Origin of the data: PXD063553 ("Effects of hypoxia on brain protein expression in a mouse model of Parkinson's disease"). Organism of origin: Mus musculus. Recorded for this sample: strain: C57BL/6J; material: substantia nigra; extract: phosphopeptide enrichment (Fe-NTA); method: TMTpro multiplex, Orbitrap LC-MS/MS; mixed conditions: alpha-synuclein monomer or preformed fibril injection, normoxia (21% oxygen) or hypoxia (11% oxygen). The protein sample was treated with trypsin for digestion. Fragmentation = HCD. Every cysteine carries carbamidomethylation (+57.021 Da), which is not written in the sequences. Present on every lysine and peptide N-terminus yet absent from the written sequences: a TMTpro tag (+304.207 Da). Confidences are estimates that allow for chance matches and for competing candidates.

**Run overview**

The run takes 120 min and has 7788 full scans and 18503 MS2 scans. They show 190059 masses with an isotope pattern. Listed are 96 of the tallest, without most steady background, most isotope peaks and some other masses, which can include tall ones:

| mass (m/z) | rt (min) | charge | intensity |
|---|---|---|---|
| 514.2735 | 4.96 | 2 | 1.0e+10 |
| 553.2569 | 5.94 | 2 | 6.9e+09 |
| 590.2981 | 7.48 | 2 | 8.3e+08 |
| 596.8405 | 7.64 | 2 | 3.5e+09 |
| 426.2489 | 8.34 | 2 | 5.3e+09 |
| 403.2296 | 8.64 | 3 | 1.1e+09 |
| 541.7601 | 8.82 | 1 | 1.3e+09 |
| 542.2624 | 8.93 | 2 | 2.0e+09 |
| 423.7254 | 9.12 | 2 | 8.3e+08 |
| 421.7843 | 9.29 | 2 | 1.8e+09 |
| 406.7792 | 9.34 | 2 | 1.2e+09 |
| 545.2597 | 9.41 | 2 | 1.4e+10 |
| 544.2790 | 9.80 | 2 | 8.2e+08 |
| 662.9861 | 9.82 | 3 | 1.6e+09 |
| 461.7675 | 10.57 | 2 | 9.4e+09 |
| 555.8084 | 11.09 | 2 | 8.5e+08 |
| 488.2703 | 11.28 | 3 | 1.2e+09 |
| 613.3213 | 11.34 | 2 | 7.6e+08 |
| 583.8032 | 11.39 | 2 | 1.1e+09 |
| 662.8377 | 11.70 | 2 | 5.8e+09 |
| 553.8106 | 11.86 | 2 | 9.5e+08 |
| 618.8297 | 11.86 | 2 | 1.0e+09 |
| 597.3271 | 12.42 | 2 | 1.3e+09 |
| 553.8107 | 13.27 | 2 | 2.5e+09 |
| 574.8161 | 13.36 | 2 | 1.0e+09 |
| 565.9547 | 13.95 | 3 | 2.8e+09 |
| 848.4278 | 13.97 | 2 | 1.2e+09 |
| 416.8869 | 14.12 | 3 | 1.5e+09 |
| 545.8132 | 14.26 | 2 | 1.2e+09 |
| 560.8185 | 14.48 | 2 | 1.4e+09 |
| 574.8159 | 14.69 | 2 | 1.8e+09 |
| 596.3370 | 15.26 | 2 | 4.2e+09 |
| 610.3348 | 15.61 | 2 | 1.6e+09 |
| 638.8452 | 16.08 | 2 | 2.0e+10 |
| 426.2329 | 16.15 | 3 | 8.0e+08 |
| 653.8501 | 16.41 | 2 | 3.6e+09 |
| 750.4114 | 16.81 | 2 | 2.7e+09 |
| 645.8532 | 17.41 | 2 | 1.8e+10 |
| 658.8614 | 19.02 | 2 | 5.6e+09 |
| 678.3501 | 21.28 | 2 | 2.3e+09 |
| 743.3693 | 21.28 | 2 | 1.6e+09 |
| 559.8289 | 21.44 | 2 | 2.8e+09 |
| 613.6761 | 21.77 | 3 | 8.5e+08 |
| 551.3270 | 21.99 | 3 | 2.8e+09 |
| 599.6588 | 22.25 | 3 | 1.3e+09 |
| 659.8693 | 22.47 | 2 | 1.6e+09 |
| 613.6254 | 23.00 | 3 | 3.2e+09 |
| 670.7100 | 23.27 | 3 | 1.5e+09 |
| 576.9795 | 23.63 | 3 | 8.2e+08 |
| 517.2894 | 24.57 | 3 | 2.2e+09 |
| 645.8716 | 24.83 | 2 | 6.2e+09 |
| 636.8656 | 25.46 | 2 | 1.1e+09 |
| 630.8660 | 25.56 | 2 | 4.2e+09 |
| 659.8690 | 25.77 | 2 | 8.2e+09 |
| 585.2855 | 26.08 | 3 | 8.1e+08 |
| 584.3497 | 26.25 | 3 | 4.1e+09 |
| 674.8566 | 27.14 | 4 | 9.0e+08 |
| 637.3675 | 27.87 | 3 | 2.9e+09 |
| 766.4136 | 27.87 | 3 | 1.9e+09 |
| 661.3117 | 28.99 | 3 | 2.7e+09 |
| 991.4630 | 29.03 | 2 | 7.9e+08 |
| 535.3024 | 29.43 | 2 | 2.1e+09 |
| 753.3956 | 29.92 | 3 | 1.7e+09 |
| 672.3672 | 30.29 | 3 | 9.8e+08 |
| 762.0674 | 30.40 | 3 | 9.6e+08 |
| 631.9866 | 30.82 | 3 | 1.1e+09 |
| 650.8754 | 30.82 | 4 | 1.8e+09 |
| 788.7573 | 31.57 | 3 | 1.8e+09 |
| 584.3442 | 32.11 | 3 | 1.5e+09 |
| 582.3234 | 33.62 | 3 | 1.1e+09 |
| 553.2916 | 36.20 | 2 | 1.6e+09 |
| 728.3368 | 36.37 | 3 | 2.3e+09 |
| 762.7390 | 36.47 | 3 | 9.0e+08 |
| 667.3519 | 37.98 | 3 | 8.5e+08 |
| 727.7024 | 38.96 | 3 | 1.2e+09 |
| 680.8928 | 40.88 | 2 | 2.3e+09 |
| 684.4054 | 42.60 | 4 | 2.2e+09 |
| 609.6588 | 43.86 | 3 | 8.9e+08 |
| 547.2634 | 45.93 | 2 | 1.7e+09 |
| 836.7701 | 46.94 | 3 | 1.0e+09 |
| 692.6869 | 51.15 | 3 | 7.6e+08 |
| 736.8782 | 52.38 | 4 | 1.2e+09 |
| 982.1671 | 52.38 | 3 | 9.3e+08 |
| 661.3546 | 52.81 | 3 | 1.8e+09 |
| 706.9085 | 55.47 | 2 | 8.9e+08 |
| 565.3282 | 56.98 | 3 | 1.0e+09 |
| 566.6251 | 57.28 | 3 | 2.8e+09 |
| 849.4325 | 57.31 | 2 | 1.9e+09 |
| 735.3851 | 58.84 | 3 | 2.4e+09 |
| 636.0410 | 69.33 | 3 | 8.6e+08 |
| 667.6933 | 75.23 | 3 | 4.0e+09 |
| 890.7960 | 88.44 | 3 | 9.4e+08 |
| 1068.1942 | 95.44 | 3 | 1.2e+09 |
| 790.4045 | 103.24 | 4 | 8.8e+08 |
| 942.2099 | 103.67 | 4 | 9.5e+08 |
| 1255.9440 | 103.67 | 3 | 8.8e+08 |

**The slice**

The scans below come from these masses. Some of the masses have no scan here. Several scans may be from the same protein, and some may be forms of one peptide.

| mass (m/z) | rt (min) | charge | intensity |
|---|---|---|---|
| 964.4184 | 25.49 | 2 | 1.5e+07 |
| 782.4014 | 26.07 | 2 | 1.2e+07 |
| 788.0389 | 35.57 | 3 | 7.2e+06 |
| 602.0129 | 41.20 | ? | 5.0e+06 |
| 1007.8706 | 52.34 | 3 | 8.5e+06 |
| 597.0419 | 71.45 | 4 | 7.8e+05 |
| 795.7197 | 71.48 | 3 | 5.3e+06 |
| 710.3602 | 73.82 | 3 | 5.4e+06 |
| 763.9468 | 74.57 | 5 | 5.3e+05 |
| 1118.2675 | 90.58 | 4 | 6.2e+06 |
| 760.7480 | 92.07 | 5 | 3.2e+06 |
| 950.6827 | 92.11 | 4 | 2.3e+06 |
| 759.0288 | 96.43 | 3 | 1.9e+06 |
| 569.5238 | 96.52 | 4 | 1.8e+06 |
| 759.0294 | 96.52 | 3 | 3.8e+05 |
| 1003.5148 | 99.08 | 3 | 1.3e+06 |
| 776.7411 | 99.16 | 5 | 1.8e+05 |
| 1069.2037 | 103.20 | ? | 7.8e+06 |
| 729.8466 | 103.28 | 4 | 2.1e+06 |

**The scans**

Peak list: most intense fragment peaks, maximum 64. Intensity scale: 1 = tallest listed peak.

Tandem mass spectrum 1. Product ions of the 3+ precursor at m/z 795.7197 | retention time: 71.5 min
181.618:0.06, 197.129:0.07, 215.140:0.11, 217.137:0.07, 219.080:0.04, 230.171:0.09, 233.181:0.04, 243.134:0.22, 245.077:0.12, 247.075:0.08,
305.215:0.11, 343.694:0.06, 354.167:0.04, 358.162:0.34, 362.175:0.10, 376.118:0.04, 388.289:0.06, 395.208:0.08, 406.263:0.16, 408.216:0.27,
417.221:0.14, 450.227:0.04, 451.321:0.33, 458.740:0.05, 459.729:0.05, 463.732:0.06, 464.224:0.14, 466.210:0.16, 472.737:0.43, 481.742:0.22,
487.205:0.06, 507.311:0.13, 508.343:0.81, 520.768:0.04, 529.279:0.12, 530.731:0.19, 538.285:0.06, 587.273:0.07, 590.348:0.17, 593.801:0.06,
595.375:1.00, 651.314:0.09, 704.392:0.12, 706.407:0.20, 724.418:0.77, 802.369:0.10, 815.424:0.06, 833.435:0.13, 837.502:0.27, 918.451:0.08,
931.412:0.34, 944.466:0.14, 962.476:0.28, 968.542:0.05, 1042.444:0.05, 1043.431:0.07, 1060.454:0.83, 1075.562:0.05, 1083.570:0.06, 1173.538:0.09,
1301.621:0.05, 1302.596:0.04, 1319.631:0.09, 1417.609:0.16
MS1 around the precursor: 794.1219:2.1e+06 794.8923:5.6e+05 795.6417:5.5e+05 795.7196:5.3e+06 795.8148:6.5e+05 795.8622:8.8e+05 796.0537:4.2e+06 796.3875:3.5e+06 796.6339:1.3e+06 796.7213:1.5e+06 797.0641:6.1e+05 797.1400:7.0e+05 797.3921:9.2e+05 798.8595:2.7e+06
Possible sequences:
* TTT(ph)NEELEDMLESGK (probable, 95%)
Source protein: Syntaxin-1B (Stx1b, P61264)
Ion assignments: y1 +K = 451.321 | y2 +G = 508.343 | y3 +S = 595.375 | y4 +E = 724.418 | y5 +L = 837.502 | y6 +M = 968.542 | y7 +D = 1083.570 | b1 +T = 406.263 | b2 +T = 507.311 | b4 +T(ph)N = 802.369 | b5 +E = 931.412 | b6 +E = 1060.454 | b7 +L = 1173.538 | b9 +ED = 1417.609 | y4-H2O = 706.407 | b3-H3PO4 = 590.348 | b4-H3PO4 = 704.392 | b5-H3PO4 = 833.435 | b6-H3PO4 = 962.476 | b6-H2O = 1042.444 | b6-NH3 = 1043.431 | b7-H3PO4 = 1075.562 | b9-H3PO4 = 1319.631 | EL-CO internal = 215.140 | DM-CO internal = 219.080 | EL internal = 243.134 | ED internal = 245.077 | DM internal = 247.075 | LED internal = 358.162 | EDM internal = 376.118 | ELED internal = 487.205 | intact tag = 305.215

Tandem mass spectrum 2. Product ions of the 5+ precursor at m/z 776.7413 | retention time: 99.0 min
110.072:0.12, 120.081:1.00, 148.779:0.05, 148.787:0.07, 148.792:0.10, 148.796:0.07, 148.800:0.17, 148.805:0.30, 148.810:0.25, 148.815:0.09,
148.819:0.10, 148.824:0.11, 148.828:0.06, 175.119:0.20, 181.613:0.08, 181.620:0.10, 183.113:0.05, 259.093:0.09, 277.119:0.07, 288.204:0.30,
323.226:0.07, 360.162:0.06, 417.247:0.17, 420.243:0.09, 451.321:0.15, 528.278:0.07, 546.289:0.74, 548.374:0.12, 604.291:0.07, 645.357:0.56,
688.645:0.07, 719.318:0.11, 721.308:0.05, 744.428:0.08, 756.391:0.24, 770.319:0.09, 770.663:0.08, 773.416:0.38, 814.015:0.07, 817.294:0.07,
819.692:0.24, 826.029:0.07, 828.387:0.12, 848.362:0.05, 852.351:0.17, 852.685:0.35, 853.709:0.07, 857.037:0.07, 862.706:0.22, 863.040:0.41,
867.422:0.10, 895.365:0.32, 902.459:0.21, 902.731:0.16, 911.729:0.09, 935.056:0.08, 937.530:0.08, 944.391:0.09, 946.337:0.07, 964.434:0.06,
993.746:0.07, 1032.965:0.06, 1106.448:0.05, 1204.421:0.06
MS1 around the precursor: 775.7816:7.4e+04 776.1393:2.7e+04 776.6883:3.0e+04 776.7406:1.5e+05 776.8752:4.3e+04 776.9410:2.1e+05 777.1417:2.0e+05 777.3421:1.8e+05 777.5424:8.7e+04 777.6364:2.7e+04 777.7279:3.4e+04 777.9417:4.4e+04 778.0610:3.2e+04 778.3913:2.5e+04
Possible sequences:
* DS(ph)DDEEEVVHVDRDHFMDEFFEQVEEIR (secure, 99%)
Source protein: Syntaxin-1B (Stx1b, P61264)
Ion assignments: y1 +R = 175.119 | y2 +I = 288.204 | y3 +E = 417.247 | y4 +E = 546.289 | y5 +V = 645.357 | y6 +Q = 773.416 | y7 +E = 902.459 | b1 +D = 420.243 | b4 +S(ph)DD = 817.294 | b5 +E = 946.337 | b7 +EE = 1204.421 | b10++ +VVH = 770.319 | b15+++ = 721.308 | b17+++ +FM = 814.015 | b18+++ +D = 852.351 | b19+++ +E = 895.365 | b20+++ +F = 944.391 | y4-H2O = 528.278 | y6-NH3 = 756.391 | b3-H3PO4 = 604.291 | b4-H3PO4 = 719.318 | b5-H3PO4 = 848.362 | b7-H3PO4 = 1106.448 | EE internal = 259.093 | EF internal = 277.119 | imm(H) = 110.072 | imm(F) = 120.081 | b18+++ M+1 = 852.685

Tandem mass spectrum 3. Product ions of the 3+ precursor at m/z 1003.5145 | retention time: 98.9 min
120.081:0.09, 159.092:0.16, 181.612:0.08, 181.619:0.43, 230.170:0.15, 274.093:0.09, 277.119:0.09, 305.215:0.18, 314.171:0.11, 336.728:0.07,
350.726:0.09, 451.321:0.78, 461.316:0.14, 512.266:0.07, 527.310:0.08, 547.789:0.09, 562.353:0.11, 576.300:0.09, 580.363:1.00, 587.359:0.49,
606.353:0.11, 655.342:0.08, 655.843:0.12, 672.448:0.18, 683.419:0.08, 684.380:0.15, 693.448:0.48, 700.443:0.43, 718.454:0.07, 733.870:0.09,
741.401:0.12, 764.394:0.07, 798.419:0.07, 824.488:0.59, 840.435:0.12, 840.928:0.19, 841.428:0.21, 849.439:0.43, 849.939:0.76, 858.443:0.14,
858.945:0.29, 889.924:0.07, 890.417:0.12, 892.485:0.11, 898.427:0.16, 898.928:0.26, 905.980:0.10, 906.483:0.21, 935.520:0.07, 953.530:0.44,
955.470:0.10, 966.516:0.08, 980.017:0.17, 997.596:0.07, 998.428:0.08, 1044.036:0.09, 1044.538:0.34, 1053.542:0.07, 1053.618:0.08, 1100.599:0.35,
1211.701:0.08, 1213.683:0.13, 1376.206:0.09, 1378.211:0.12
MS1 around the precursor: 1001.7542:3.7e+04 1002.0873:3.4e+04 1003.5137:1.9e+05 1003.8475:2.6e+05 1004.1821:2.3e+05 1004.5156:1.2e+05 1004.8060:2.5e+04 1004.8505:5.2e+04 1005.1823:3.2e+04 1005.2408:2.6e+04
Possible sequences:
* RGS(ph)LPAGAGWQNTDLFEMIEK (secure, 99%)
Source protein: Isoform 3 of Rap1 GTPase-activating protein 1 (Rap1gap, A2ALS5-3)
Ion assignments: y1 +K = 451.321 | y2 +E = 580.363 | y3 +I = 693.448 | y4 +M = 824.488 | y5 +E = 953.530 | y6 +F = 1100.599 | y7 +L = 1213.683 | b1 +R = 461.316 | b4 +GS(ph)L = 798.419 | b6 +PA = 966.516 | b7++ +G = 512.266 | b8++ +A = 547.789 | b9++ +G = 576.300 | b14++ = 898.427 | y2-H2O = 562.353 | y5-H2O = 935.520 | b3-H3PO4 = 587.359 | b4-H3PO4 = 700.443 | b4-H3PO4++ = 350.726 | b9-H3PO4 = 1053.618 | b9-H3PO4++ = 527.310 | b11-H3PO4++ = 684.380 | b12-H3PO4++ = 741.401 | b14-H3PO4++ = 849.439 | b15-H3PO4++ = 905.980 | b17-H3PO4++ = 1044.036 | FE internal = 277.119 | imm(F) = 120.081 | imm(W) = 159.092 | intact tag = 305.215 | b14-H3PO4++ M+1 = 849.939 | b14++ M+1 = 898.928 | b15-H3PO4++ M+1 = 906.483

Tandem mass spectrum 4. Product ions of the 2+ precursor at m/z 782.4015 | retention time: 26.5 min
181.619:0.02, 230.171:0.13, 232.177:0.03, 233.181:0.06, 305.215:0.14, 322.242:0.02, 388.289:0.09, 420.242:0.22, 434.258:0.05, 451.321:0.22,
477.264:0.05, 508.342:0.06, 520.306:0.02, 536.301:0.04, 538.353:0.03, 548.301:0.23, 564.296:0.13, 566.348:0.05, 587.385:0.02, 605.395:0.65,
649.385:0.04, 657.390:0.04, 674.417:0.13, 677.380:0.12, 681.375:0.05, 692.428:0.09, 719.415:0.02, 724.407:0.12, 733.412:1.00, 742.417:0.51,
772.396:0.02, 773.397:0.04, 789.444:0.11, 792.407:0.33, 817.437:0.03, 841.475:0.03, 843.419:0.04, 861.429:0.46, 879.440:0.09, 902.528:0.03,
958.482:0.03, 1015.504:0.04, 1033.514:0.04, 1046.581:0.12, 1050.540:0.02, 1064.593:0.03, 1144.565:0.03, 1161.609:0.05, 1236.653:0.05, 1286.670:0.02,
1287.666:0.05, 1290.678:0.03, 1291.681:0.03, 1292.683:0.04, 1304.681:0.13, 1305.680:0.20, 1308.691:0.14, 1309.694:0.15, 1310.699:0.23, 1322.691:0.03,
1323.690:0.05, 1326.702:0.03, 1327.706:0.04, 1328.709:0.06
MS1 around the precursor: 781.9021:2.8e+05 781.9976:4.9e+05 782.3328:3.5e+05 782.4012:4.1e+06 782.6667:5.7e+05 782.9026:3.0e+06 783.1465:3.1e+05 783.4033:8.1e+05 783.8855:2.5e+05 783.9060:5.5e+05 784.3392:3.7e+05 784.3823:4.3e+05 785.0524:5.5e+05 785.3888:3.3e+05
Possible sequences: no reliable match

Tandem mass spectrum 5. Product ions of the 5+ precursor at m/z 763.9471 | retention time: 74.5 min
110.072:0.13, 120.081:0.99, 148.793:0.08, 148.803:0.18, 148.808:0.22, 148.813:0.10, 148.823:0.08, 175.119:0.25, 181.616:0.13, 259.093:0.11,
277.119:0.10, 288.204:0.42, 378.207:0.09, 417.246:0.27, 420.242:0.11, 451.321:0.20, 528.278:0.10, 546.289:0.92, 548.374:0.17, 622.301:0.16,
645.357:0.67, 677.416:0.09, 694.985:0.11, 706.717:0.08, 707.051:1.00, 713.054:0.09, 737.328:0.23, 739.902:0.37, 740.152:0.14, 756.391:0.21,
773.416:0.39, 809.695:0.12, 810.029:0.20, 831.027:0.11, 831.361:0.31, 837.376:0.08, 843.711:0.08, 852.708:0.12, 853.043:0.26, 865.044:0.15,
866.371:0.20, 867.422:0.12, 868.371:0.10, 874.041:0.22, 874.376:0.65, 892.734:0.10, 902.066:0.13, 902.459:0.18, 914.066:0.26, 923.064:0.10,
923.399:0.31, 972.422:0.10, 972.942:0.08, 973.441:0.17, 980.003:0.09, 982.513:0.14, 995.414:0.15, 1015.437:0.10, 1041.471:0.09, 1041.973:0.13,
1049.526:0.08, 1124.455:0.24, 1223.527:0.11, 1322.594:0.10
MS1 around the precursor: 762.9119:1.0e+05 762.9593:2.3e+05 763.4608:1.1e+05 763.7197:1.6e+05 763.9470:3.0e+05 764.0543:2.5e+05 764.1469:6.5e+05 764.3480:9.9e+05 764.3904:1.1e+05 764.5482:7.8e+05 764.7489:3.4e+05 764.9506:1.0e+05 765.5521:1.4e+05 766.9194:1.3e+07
Relative to scan 2, this peptide measures about 63.97 Da lighter. Shared peaks include that scan's b1, y1, y2, y3, y4, y5, y6 and y7. Moved by the same mass, divided by the ion's charge: that scan's b18+++ to 831.027, b19+++ to 874.041, b20+++ to 923.064.
Possible sequences:
* DSDDEEEVVHVDRDHFM(ox)DEFFEQVEEIR (secure, 99%)
Source protein: Syntaxin-1B (Stx1b, P61264)
Ion assignments: y1 +R = 175.119 | y2 +I = 288.204 | y3 +E = 417.246 | y4 +E = 546.289 | y5 +V = 645.357 | y6 +Q = 773.416 | y7 +E = 902.459 | y8 +F = 1049.526 | b1 +D = 420.242 | b3 +SD = 622.301 | b4 +D = 737.328 | b5 +E = 866.371 | b6 +E = 995.414 | b7 +E = 1124.455 | b8 +V = 1223.527 | b9 +V = 1322.594 | b12++ +HVD = 837.376 | b14++ +RD = 972.942 | b15++ +H = 1041.471 | b18+++ +FM(ox)D = 831.027 | b19+++ +E = 874.041 | b20+++ +F = 923.064 | y4-H2O = 528.278 | y6-NH3 = 756.391 | y6-H2O++ = 378.207 | EE internal = 259.093 | EF internal = 277.119 | imm(H) = 110.072 | imm(F) = 120.081 | b18+++ M+1 = 831.361 | b19+++ M+1 = 874.376 | b14++ M+1 = 973.441 | b15++ M+1 = 1041.973

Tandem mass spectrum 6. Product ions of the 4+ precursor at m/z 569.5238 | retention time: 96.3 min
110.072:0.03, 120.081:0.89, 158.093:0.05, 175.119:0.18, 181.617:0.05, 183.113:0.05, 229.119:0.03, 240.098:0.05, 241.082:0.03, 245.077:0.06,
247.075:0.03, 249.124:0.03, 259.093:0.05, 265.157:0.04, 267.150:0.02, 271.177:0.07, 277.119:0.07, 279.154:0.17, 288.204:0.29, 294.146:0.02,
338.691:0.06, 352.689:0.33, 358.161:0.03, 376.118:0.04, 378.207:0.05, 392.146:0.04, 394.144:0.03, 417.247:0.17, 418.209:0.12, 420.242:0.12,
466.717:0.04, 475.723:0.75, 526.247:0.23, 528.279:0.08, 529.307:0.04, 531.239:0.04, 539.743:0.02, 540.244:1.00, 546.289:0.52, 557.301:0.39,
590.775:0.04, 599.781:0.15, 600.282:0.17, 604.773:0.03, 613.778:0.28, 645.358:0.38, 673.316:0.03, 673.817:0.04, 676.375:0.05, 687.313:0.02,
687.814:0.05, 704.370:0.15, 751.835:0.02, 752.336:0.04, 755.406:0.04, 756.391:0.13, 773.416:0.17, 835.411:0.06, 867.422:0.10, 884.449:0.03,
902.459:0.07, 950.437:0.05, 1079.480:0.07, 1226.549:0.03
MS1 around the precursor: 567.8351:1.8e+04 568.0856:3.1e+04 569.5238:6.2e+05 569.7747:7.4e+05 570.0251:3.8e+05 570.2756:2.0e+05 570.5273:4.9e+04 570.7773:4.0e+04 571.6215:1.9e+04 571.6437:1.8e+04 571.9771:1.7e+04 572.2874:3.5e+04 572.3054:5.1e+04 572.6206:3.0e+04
Compared with scan 5, the neutral mass is about 1540.63 Da lighter. Recurring here: that scan's b1, y1, y2, y3, y4, y5, y6 and y7.
Possible sequences:
* DHFMDEFFEQVEEIR (secure, 99%)
Source protein: Syntaxin-1B (Stx1b, P61264)
Ion assignments: y1 +R = 175.119 | y2 +I = 288.204 | y3 +E = 417.247 | y4 +E = 546.289 | y5 +V = 645.358 | y6 +Q = 773.416 | y7 +E = 902.459 | b1 +D = 420.242 | b2 +H = 557.301 | b2++ = 279.154 | b3 +F = 704.370 | b3++ = 352.689 | b4 +M = 835.411 | b4++ = 418.209 | b5 +D = 950.437 | b5++ = 475.723 | b6 +E = 1079.480 | b6++ = 540.244 | b7 +F = 1226.549 | b7++ = 613.778 | b8++ +F = 687.313 | b9++ +E = 751.835 | y1-NH3 = 158.093 | y2-NH3 = 271.177 | y4-H2O = 528.279 | y6-H2O = 755.406 | y6-NH3 = 756.391 | y6-H2O++ = 378.207 | y7-H2O = 884.449 | b5-H2O++ = 466.717 | b6-H2O++ = 531.239 | b7-H2O++ = 604.773 | a2 = 529.307 | a3 = 676.375 | VE internal = 229.119 | EE-H2O internal = 241.082 | DE internal = 245.077 | MD internal = 247.075 | EF-CO internal = 249.124 | EE internal = 259.093 | EF internal = 277.119 | VEE internal = 358.161 | MDE internal = 376.118 | DEF internal = 392.146 | FMD internal = 394.144 | imm(H) = 110.072 | imm(F) = 120.081 | b9++ M+1 = 752.336

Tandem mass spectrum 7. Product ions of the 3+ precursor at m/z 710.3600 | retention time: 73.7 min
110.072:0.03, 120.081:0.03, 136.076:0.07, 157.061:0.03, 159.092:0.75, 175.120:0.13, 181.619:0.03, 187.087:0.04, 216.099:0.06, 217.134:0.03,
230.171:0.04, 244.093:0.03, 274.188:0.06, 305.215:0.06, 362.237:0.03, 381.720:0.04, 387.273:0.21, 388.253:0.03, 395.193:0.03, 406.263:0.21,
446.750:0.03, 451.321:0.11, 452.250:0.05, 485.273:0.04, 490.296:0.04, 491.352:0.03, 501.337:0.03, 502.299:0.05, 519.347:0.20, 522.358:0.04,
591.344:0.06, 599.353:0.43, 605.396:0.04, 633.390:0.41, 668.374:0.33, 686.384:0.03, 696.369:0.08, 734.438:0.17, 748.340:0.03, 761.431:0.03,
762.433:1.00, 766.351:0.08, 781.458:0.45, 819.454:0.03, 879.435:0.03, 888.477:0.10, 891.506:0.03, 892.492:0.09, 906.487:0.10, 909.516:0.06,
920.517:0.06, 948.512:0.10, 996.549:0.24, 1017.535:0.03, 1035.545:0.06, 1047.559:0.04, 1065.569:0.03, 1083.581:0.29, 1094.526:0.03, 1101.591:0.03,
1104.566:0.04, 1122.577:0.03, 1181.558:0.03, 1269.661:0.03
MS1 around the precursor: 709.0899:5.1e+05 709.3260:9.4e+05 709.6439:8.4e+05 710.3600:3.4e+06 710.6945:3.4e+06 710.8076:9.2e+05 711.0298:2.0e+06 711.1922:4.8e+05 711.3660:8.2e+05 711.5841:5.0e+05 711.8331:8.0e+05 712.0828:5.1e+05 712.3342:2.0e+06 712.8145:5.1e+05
Possible sequences:
* TLNEWSSQIS(ph)PDLVR (secure, 99%)
Source protein: Glutamate--cysteine ligase regulatory subunit (Gclm, O09172)
Ion assignments: y1 +R = 175.120 | y2 +V = 274.188 | y3 +L = 387.273 | y4 +D = 502.299 | y5 +P = 599.353 | y6 +S(ph) = 766.351 | y7 +I = 879.435 | y9 +SQ = 1094.526 | y10 +S = 1181.558 | b1 +T = 406.263 | b2 +L = 519.347 | b3 +N = 633.390 | b4 +E = 762.433 | b5 +W = 948.512 | b6 +S = 1035.545 | b7 +S = 1122.577 | y4-NH3 = 485.273 | y6-H3PO4 = 668.374 | y6-H2O = 748.340 | y7-H3PO4 = 781.458 | y8-H3PO4 = 909.516 | y9-H3PO4 = 996.549 | y10-H3PO4 = 1083.581 | y11-H3PO4 = 1269.661 | b2-H2O = 501.337 | b6-H2O = 1017.535 | b7-H2O = 1104.566 | a2 = 491.352 | a3 = 605.396 | a4 = 734.438 | a5 = 920.517 | SQ internal = 216.099 | NE internal = 244.093 | imm(W) = 159.092 | intact tag = 305.215

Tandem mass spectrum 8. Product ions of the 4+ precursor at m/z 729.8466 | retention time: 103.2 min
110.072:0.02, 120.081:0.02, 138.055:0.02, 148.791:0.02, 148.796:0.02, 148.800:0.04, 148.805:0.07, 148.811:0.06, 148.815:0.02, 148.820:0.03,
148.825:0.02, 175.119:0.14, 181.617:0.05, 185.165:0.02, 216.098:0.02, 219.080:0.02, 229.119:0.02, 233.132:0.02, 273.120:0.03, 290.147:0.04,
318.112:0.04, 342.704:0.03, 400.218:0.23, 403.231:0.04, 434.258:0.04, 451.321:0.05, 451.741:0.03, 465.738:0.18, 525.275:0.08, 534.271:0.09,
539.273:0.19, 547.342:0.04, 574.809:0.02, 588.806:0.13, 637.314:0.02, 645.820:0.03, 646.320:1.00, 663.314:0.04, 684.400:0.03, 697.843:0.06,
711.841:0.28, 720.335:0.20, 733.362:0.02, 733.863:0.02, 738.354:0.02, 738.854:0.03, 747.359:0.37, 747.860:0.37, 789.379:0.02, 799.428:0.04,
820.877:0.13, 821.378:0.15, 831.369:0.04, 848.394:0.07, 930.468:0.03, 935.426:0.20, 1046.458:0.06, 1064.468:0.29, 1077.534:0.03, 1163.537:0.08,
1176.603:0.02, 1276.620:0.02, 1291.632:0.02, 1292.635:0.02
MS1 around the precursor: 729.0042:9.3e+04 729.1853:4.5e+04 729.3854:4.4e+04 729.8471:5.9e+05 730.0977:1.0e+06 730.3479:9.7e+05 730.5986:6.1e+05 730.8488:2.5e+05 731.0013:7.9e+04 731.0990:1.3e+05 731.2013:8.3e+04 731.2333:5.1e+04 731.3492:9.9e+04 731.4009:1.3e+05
Possible sequences:
* ELHDMFVDMAM(ox)LVESQGEMIDR (secure, 98%)
Source protein: Syntaxin-1B (Stx1b, P61264)
Ion assignments: y1 +R = 175.119 | y2 +D = 290.147 | y3 +I = 403.231 | y4 +M = 534.271 | y5 +E = 663.314 | y6 +G = 720.335 | y7 +Q = 848.394 | y8 +S = 935.426 | y9 +E = 1064.468 | y10 +V = 1163.537 | y11 +L = 1276.620 | b1 +E = 434.258 | b2 +L = 547.342 | b3 +H = 684.400 | b3++ = 342.704 | b4 +D = 799.428 | b4++ = 400.218 | b5 +M = 930.468 | b5++ = 465.738 | b6 +F = 1077.534 | b6++ = 539.273 | b7 +V = 1176.603 | b7++ = 588.806 | b8 +D = 1291.632 | b8++ = 646.320 | b9++ +M = 711.841 | b10++ +A = 747.359 | b11++ +M(ox) = 820.877 | y2-NH3 = 273.120 | y7-NH3 = 831.369 | y9-H2O = 1046.458 | b8-H2O++ = 637.314 | b10-H2O++ = 738.354 | SQ internal = 216.098 | AM(ox) internal = 219.080 | VE internal = 229.119 | DMA internal = 318.112 | imm(H) = 110.072 | imm(F) = 120.081 | b10-H2O++ M+1 = 738.854 | b10++ M+1 = 747.860 | b11++ M+1 = 821.378 | b8 M+1 = 1292.635

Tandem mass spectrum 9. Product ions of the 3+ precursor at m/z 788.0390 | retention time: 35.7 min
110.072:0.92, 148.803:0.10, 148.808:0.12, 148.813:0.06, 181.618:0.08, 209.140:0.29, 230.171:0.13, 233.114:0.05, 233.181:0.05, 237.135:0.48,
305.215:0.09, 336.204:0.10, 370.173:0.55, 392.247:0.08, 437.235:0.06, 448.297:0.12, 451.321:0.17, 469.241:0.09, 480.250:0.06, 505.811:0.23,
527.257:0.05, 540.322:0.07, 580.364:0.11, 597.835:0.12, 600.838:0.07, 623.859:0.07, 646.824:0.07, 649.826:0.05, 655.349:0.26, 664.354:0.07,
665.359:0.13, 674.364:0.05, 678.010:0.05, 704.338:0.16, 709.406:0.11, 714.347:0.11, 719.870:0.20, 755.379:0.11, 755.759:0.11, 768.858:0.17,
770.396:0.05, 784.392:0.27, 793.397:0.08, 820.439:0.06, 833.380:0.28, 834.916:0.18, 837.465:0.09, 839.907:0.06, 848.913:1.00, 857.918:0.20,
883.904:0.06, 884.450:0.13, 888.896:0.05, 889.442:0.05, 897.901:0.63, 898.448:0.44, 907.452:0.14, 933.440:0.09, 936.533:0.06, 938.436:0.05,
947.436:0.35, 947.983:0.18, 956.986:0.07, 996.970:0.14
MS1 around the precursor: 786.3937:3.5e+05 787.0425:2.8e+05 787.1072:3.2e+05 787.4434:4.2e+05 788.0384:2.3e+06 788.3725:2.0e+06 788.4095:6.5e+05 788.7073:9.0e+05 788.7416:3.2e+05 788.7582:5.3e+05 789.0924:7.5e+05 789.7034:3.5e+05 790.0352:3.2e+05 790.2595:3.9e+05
Possible sequences:
* SAKDS(ph)DDEEEVVHVD (secure, 99%)
Source protein: Syntaxin-1B (Stx1b, P61264)
Ion assignments: y2 +VD = 233.114 | y3 +H = 370.173 | y4 +V = 469.241 | b1 +S = 392.247 | b3++ +AK = 448.297 | b4++ +D = 505.811 | b6++ +S(ph)D = 646.824 | b7++ +D = 704.338 | b8++ +E = 768.858 | b9++ +E = 833.380 | b10++ +E = 897.901 | b11++ +V = 947.436 | b12++ +V = 996.970 | b5-H3PO4++ = 540.322 | b6-H3PO4++ = 597.835 | b7-H3PO4++ = 655.349 | b8-H3PO4++ = 719.870 | b9-H3PO4++ = 784.392 | b10-H3PO4++ = 848.913 | b10-H2O++ = 888.896 | b11-H3PO4++ = 898.448 | b11-H2O++ = 938.436 | b12-H3PO4++ = 947.983 | parent-H3PO4+++ = 755.379 | VH-CO internal = 209.140 | VH internal = 237.135 | VVH internal = 336.204 | imm(H) = 110.072 | intact tag = 305.215

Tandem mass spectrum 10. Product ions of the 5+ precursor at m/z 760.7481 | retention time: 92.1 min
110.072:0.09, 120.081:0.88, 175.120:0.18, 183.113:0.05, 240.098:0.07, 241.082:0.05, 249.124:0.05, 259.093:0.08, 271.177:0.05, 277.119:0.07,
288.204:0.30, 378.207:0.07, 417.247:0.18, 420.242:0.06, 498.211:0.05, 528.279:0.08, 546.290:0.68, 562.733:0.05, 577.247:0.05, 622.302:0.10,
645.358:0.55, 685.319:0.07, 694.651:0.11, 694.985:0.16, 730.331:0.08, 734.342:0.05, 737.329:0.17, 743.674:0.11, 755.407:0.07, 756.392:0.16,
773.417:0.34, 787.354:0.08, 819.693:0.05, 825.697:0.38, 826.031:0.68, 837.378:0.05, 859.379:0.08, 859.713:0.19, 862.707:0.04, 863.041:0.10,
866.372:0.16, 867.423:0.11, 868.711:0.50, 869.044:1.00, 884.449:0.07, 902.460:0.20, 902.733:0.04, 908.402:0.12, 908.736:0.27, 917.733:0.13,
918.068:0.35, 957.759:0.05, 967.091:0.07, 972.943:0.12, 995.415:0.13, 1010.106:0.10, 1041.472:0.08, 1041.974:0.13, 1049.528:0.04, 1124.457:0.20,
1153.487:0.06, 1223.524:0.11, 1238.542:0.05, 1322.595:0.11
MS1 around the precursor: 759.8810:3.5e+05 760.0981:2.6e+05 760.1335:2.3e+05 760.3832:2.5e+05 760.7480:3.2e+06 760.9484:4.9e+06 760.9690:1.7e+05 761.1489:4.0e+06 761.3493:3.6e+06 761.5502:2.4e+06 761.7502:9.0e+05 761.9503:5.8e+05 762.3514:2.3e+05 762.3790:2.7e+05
Against scan 5, the neutral mass is about 15.99 Da lighter. The peaks in common include scan 5's y1, y2, y3, y4, y5, y6, y7 and y8. Moved by the same mass, divided by the ion's charge: scan 5's b18+++ to 825.697, b19+++ to 868.711, b20+++ to 917.733.
Possible sequences:
* DSDDEEEVVHVDRDHFMDEFFEQVEEIR (secure, 99%)
Source protein: Syntaxin-1B (Stx1b, P61264)
Ion assignments: y1 +R = 175.120 | y2 +I = 288.204 | y3 +E = 417.247 | y4 +E = 546.290 | y5 +V = 645.358 | y6 +Q = 773.417 | y7 +E = 902.460 | y8 +F = 1049.528 | b1 +D = 420.242 | b3 +SD = 622.302 | b4 +D = 737.329 | b5 +E = 866.372 | b6 +E = 995.415 | b7 +E = 1124.457 | b8 +V = 1223.524 | b9 +V = 1322.595 | b10++ +H = 730.331 | b12++ +VD = 837.378 | b14++ +RD = 972.943 | b15++ +H = 1041.472 | b15+++ = 694.651 | b16+++ +F = 743.674 | b17+++ +M = 787.354 | b18+++ +D = 825.697 | b19+++ +E = 868.711 | b20+++ +F = 917.733 | y2-NH3 = 271.177 | y4-H2O = 528.279 | y6-H2O = 755.407 | y6-NH3 = 756.392 | y6-H2O++ = 378.207 | y7-H2O = 884.449 | EE-H2O internal = 241.082 | EF-CO internal = 249.124 | EE internal = 259.093 | EF internal = 277.119 | imm(H) = 110.072 | imm(F) = 120.081 | b15+++ M+1 = 694.985 | b18+++ M+1 = 826.031 | b19+++ M+1 = 869.044 | b20+++ M+1 = 918.068 | b15++ M+1 = 1041.974

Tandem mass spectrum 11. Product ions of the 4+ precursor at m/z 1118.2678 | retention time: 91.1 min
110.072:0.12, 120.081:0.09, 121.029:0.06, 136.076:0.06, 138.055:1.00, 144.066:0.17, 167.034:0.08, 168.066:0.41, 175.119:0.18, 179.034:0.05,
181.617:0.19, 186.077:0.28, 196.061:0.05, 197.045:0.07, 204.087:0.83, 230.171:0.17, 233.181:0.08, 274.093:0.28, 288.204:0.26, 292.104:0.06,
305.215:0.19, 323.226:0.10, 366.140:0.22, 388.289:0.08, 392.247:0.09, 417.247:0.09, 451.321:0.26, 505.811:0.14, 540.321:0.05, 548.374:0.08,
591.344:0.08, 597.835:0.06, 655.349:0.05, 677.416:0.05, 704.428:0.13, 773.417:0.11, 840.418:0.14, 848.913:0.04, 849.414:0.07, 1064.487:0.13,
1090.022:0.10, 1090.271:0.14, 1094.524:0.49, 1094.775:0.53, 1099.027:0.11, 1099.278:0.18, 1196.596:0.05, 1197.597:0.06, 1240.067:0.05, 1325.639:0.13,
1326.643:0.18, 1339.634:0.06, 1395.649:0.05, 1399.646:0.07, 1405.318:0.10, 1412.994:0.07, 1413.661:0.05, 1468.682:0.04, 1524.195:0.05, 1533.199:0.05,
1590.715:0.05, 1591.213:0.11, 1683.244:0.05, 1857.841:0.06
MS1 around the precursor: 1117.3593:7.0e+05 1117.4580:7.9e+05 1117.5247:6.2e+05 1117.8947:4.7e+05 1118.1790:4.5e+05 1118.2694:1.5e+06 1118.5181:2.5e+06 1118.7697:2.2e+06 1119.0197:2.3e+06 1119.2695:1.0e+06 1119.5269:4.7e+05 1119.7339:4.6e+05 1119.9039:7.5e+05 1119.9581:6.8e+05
Relative to scan 2, the neutral mass is about 590.37 Da heavier. Recurring here: scan 2's y1, y2, y3 and y6.
Possible sequences:
* SAKDS(ph)DDEEEVVHVDRDHFMDEFFEQVEEIR (probable, 90%)
Source protein: Syntaxin-1B (Stx1b, P61264)
Ion assignments: y1 +R = 175.119 | y2 +I = 288.204 | y3 +E = 417.247 | y6 +QVE = 773.417 | y9 +FFE = 1196.596 | y10 +E = 1325.639 | b1 +S = 392.247 | b4++ +AKD = 505.811 | b5-H3PO4++ = 540.321 | b6-H3PO4++ = 597.835 | b7-H3PO4++ = 655.349 | b10-H3PO4++ = 848.913 | imm(H) = 110.072 | imm(F) = 120.081 | intact tag = 305.215 | b10-H3PO4++ M+1 = 849.414 | y9 M+1 = 1197.597 | y10 M+1 = 1326.643

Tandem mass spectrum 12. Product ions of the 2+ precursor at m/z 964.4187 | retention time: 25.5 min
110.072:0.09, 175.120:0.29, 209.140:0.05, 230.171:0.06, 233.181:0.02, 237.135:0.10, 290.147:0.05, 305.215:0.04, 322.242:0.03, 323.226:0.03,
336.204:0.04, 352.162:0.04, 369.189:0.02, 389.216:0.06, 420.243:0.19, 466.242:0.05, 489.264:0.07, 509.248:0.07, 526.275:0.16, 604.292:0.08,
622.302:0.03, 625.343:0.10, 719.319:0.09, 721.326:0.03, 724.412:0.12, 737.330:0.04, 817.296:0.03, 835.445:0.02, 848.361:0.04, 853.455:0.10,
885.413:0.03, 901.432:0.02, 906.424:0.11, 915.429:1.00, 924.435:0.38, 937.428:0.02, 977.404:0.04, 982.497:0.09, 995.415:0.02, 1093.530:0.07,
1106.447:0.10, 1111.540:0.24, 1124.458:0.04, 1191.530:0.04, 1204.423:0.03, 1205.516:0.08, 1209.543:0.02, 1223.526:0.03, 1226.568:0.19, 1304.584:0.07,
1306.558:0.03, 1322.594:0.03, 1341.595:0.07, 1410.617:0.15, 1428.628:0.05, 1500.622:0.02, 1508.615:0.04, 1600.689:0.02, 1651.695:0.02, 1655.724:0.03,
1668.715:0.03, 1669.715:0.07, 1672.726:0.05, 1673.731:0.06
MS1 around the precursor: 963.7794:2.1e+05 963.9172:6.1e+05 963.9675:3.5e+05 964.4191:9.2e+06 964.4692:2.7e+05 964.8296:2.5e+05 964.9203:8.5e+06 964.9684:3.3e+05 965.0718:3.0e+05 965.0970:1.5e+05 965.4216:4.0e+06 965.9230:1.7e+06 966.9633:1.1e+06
Compared with scan 2, this peptide measures about 1951.85 Da lighter. Recurring here: scan 2's b1, b4, b7 and y1.
Possible sequences:
* DS(ph)DDEEEVVHVDR (secure, 99%)
Source protein: Syntaxin-1B (Stx1b, P61264)
Ion assignments: y1 +R = 175.120 | y2 +D = 290.147 | y3 +V = 389.216 | y4 +H = 526.275 | y5 +V = 625.343 | y6 +V = 724.412 | y7 +E = 853.455 | y8 +E = 982.497 | y9 +E = 1111.540 | y10 +D = 1226.568 | y11 +D = 1341.595 | b1 +D = 420.243 | b4 +S(ph)DD = 817.296 | b7 +EEE = 1204.423 | y4-NH3 = 509.248 | y7-H2O = 835.445 | y9-H2O = 1093.530 | y10-NH3 = 1209.543 | y12-H3PO4 = 1410.617 | b2-H3PO4 = 489.264 | b3-H3PO4 = 604.292 | b4-H3PO4 = 719.319 | b5-H3PO4 = 848.361 | b6-H3PO4 = 977.404 | b7-H3PO4 = 1106.447 | b8-H3PO4 = 1205.516 | b9-H3PO4 = 1304.584 | b10-H3PO4++ = 721.326 | parent-H3PO4++ = 915.429 | VH-CO internal = 209.140 | VH internal = 237.135 | VVH internal = 336.204 | HVD internal = 352.162 | imm(H) = 110.072 | intact tag = 305.215

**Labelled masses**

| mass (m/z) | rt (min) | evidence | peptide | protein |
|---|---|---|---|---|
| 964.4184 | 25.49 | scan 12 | DS(ph)DDEEEVVHVDR | Stx1b |
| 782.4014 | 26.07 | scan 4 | unknown | - |
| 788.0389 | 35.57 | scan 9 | SAKDS(ph)DDEEEVVHVD | Stx1b |
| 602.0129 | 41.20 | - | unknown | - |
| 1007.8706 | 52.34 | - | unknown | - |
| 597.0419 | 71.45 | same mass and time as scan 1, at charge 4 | TTT(ph)NEELEDMLESGK | Stx1b |
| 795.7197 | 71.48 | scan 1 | TTT(ph)NEELEDMLESGK | Stx1b |
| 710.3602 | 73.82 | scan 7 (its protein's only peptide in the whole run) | TLNEWSSQIS(ph)PDLVR | Gclm (rests on one peptide) |
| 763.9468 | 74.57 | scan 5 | DSDDEEEVVHVDRDHFM(ox)DEFFEQVEEIR | Stx1b |
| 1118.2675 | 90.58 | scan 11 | SAKDS(ph)DDEEEVVHVDRDHFMDEFFEQVEEIR | Stx1b |
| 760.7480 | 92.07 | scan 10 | DSDDEEEVVHVDRDHFMDEFFEQVEEIR | Stx1b |
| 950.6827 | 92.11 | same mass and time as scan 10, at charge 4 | DSDDEEEVVHVDRDHFMDEFFEQVEEIR | Stx1b |
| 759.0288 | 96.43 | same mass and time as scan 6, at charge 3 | DHFMDEFFEQVEEIR | Stx1b |
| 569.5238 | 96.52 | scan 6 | DHFMDEFFEQVEEIR | Stx1b |
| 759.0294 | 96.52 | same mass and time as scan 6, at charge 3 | DHFMDEFFEQVEEIR | Stx1b |
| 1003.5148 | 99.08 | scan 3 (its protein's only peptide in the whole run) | RGS(ph)LPAGAGWQNTDLFEMIEK | Rap1gap (rests on one peptide) |
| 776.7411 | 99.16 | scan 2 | DS(ph)DDEEEVVHVDRDHFMDEFFEQVEEIR | Stx1b |
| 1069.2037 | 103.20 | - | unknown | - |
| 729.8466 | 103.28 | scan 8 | ELHDMFVDMAM(ox)LVESQGEMIDR | Stx1b |

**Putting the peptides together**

- Scans 1, 2, 5, 6, 8, 9, 10, 11 and 12: 7 peptides of Syntaxin-1B (Stx1b, P61264). These scans cover residues 10-40, 158-172 and 210-231 of its 288 residues.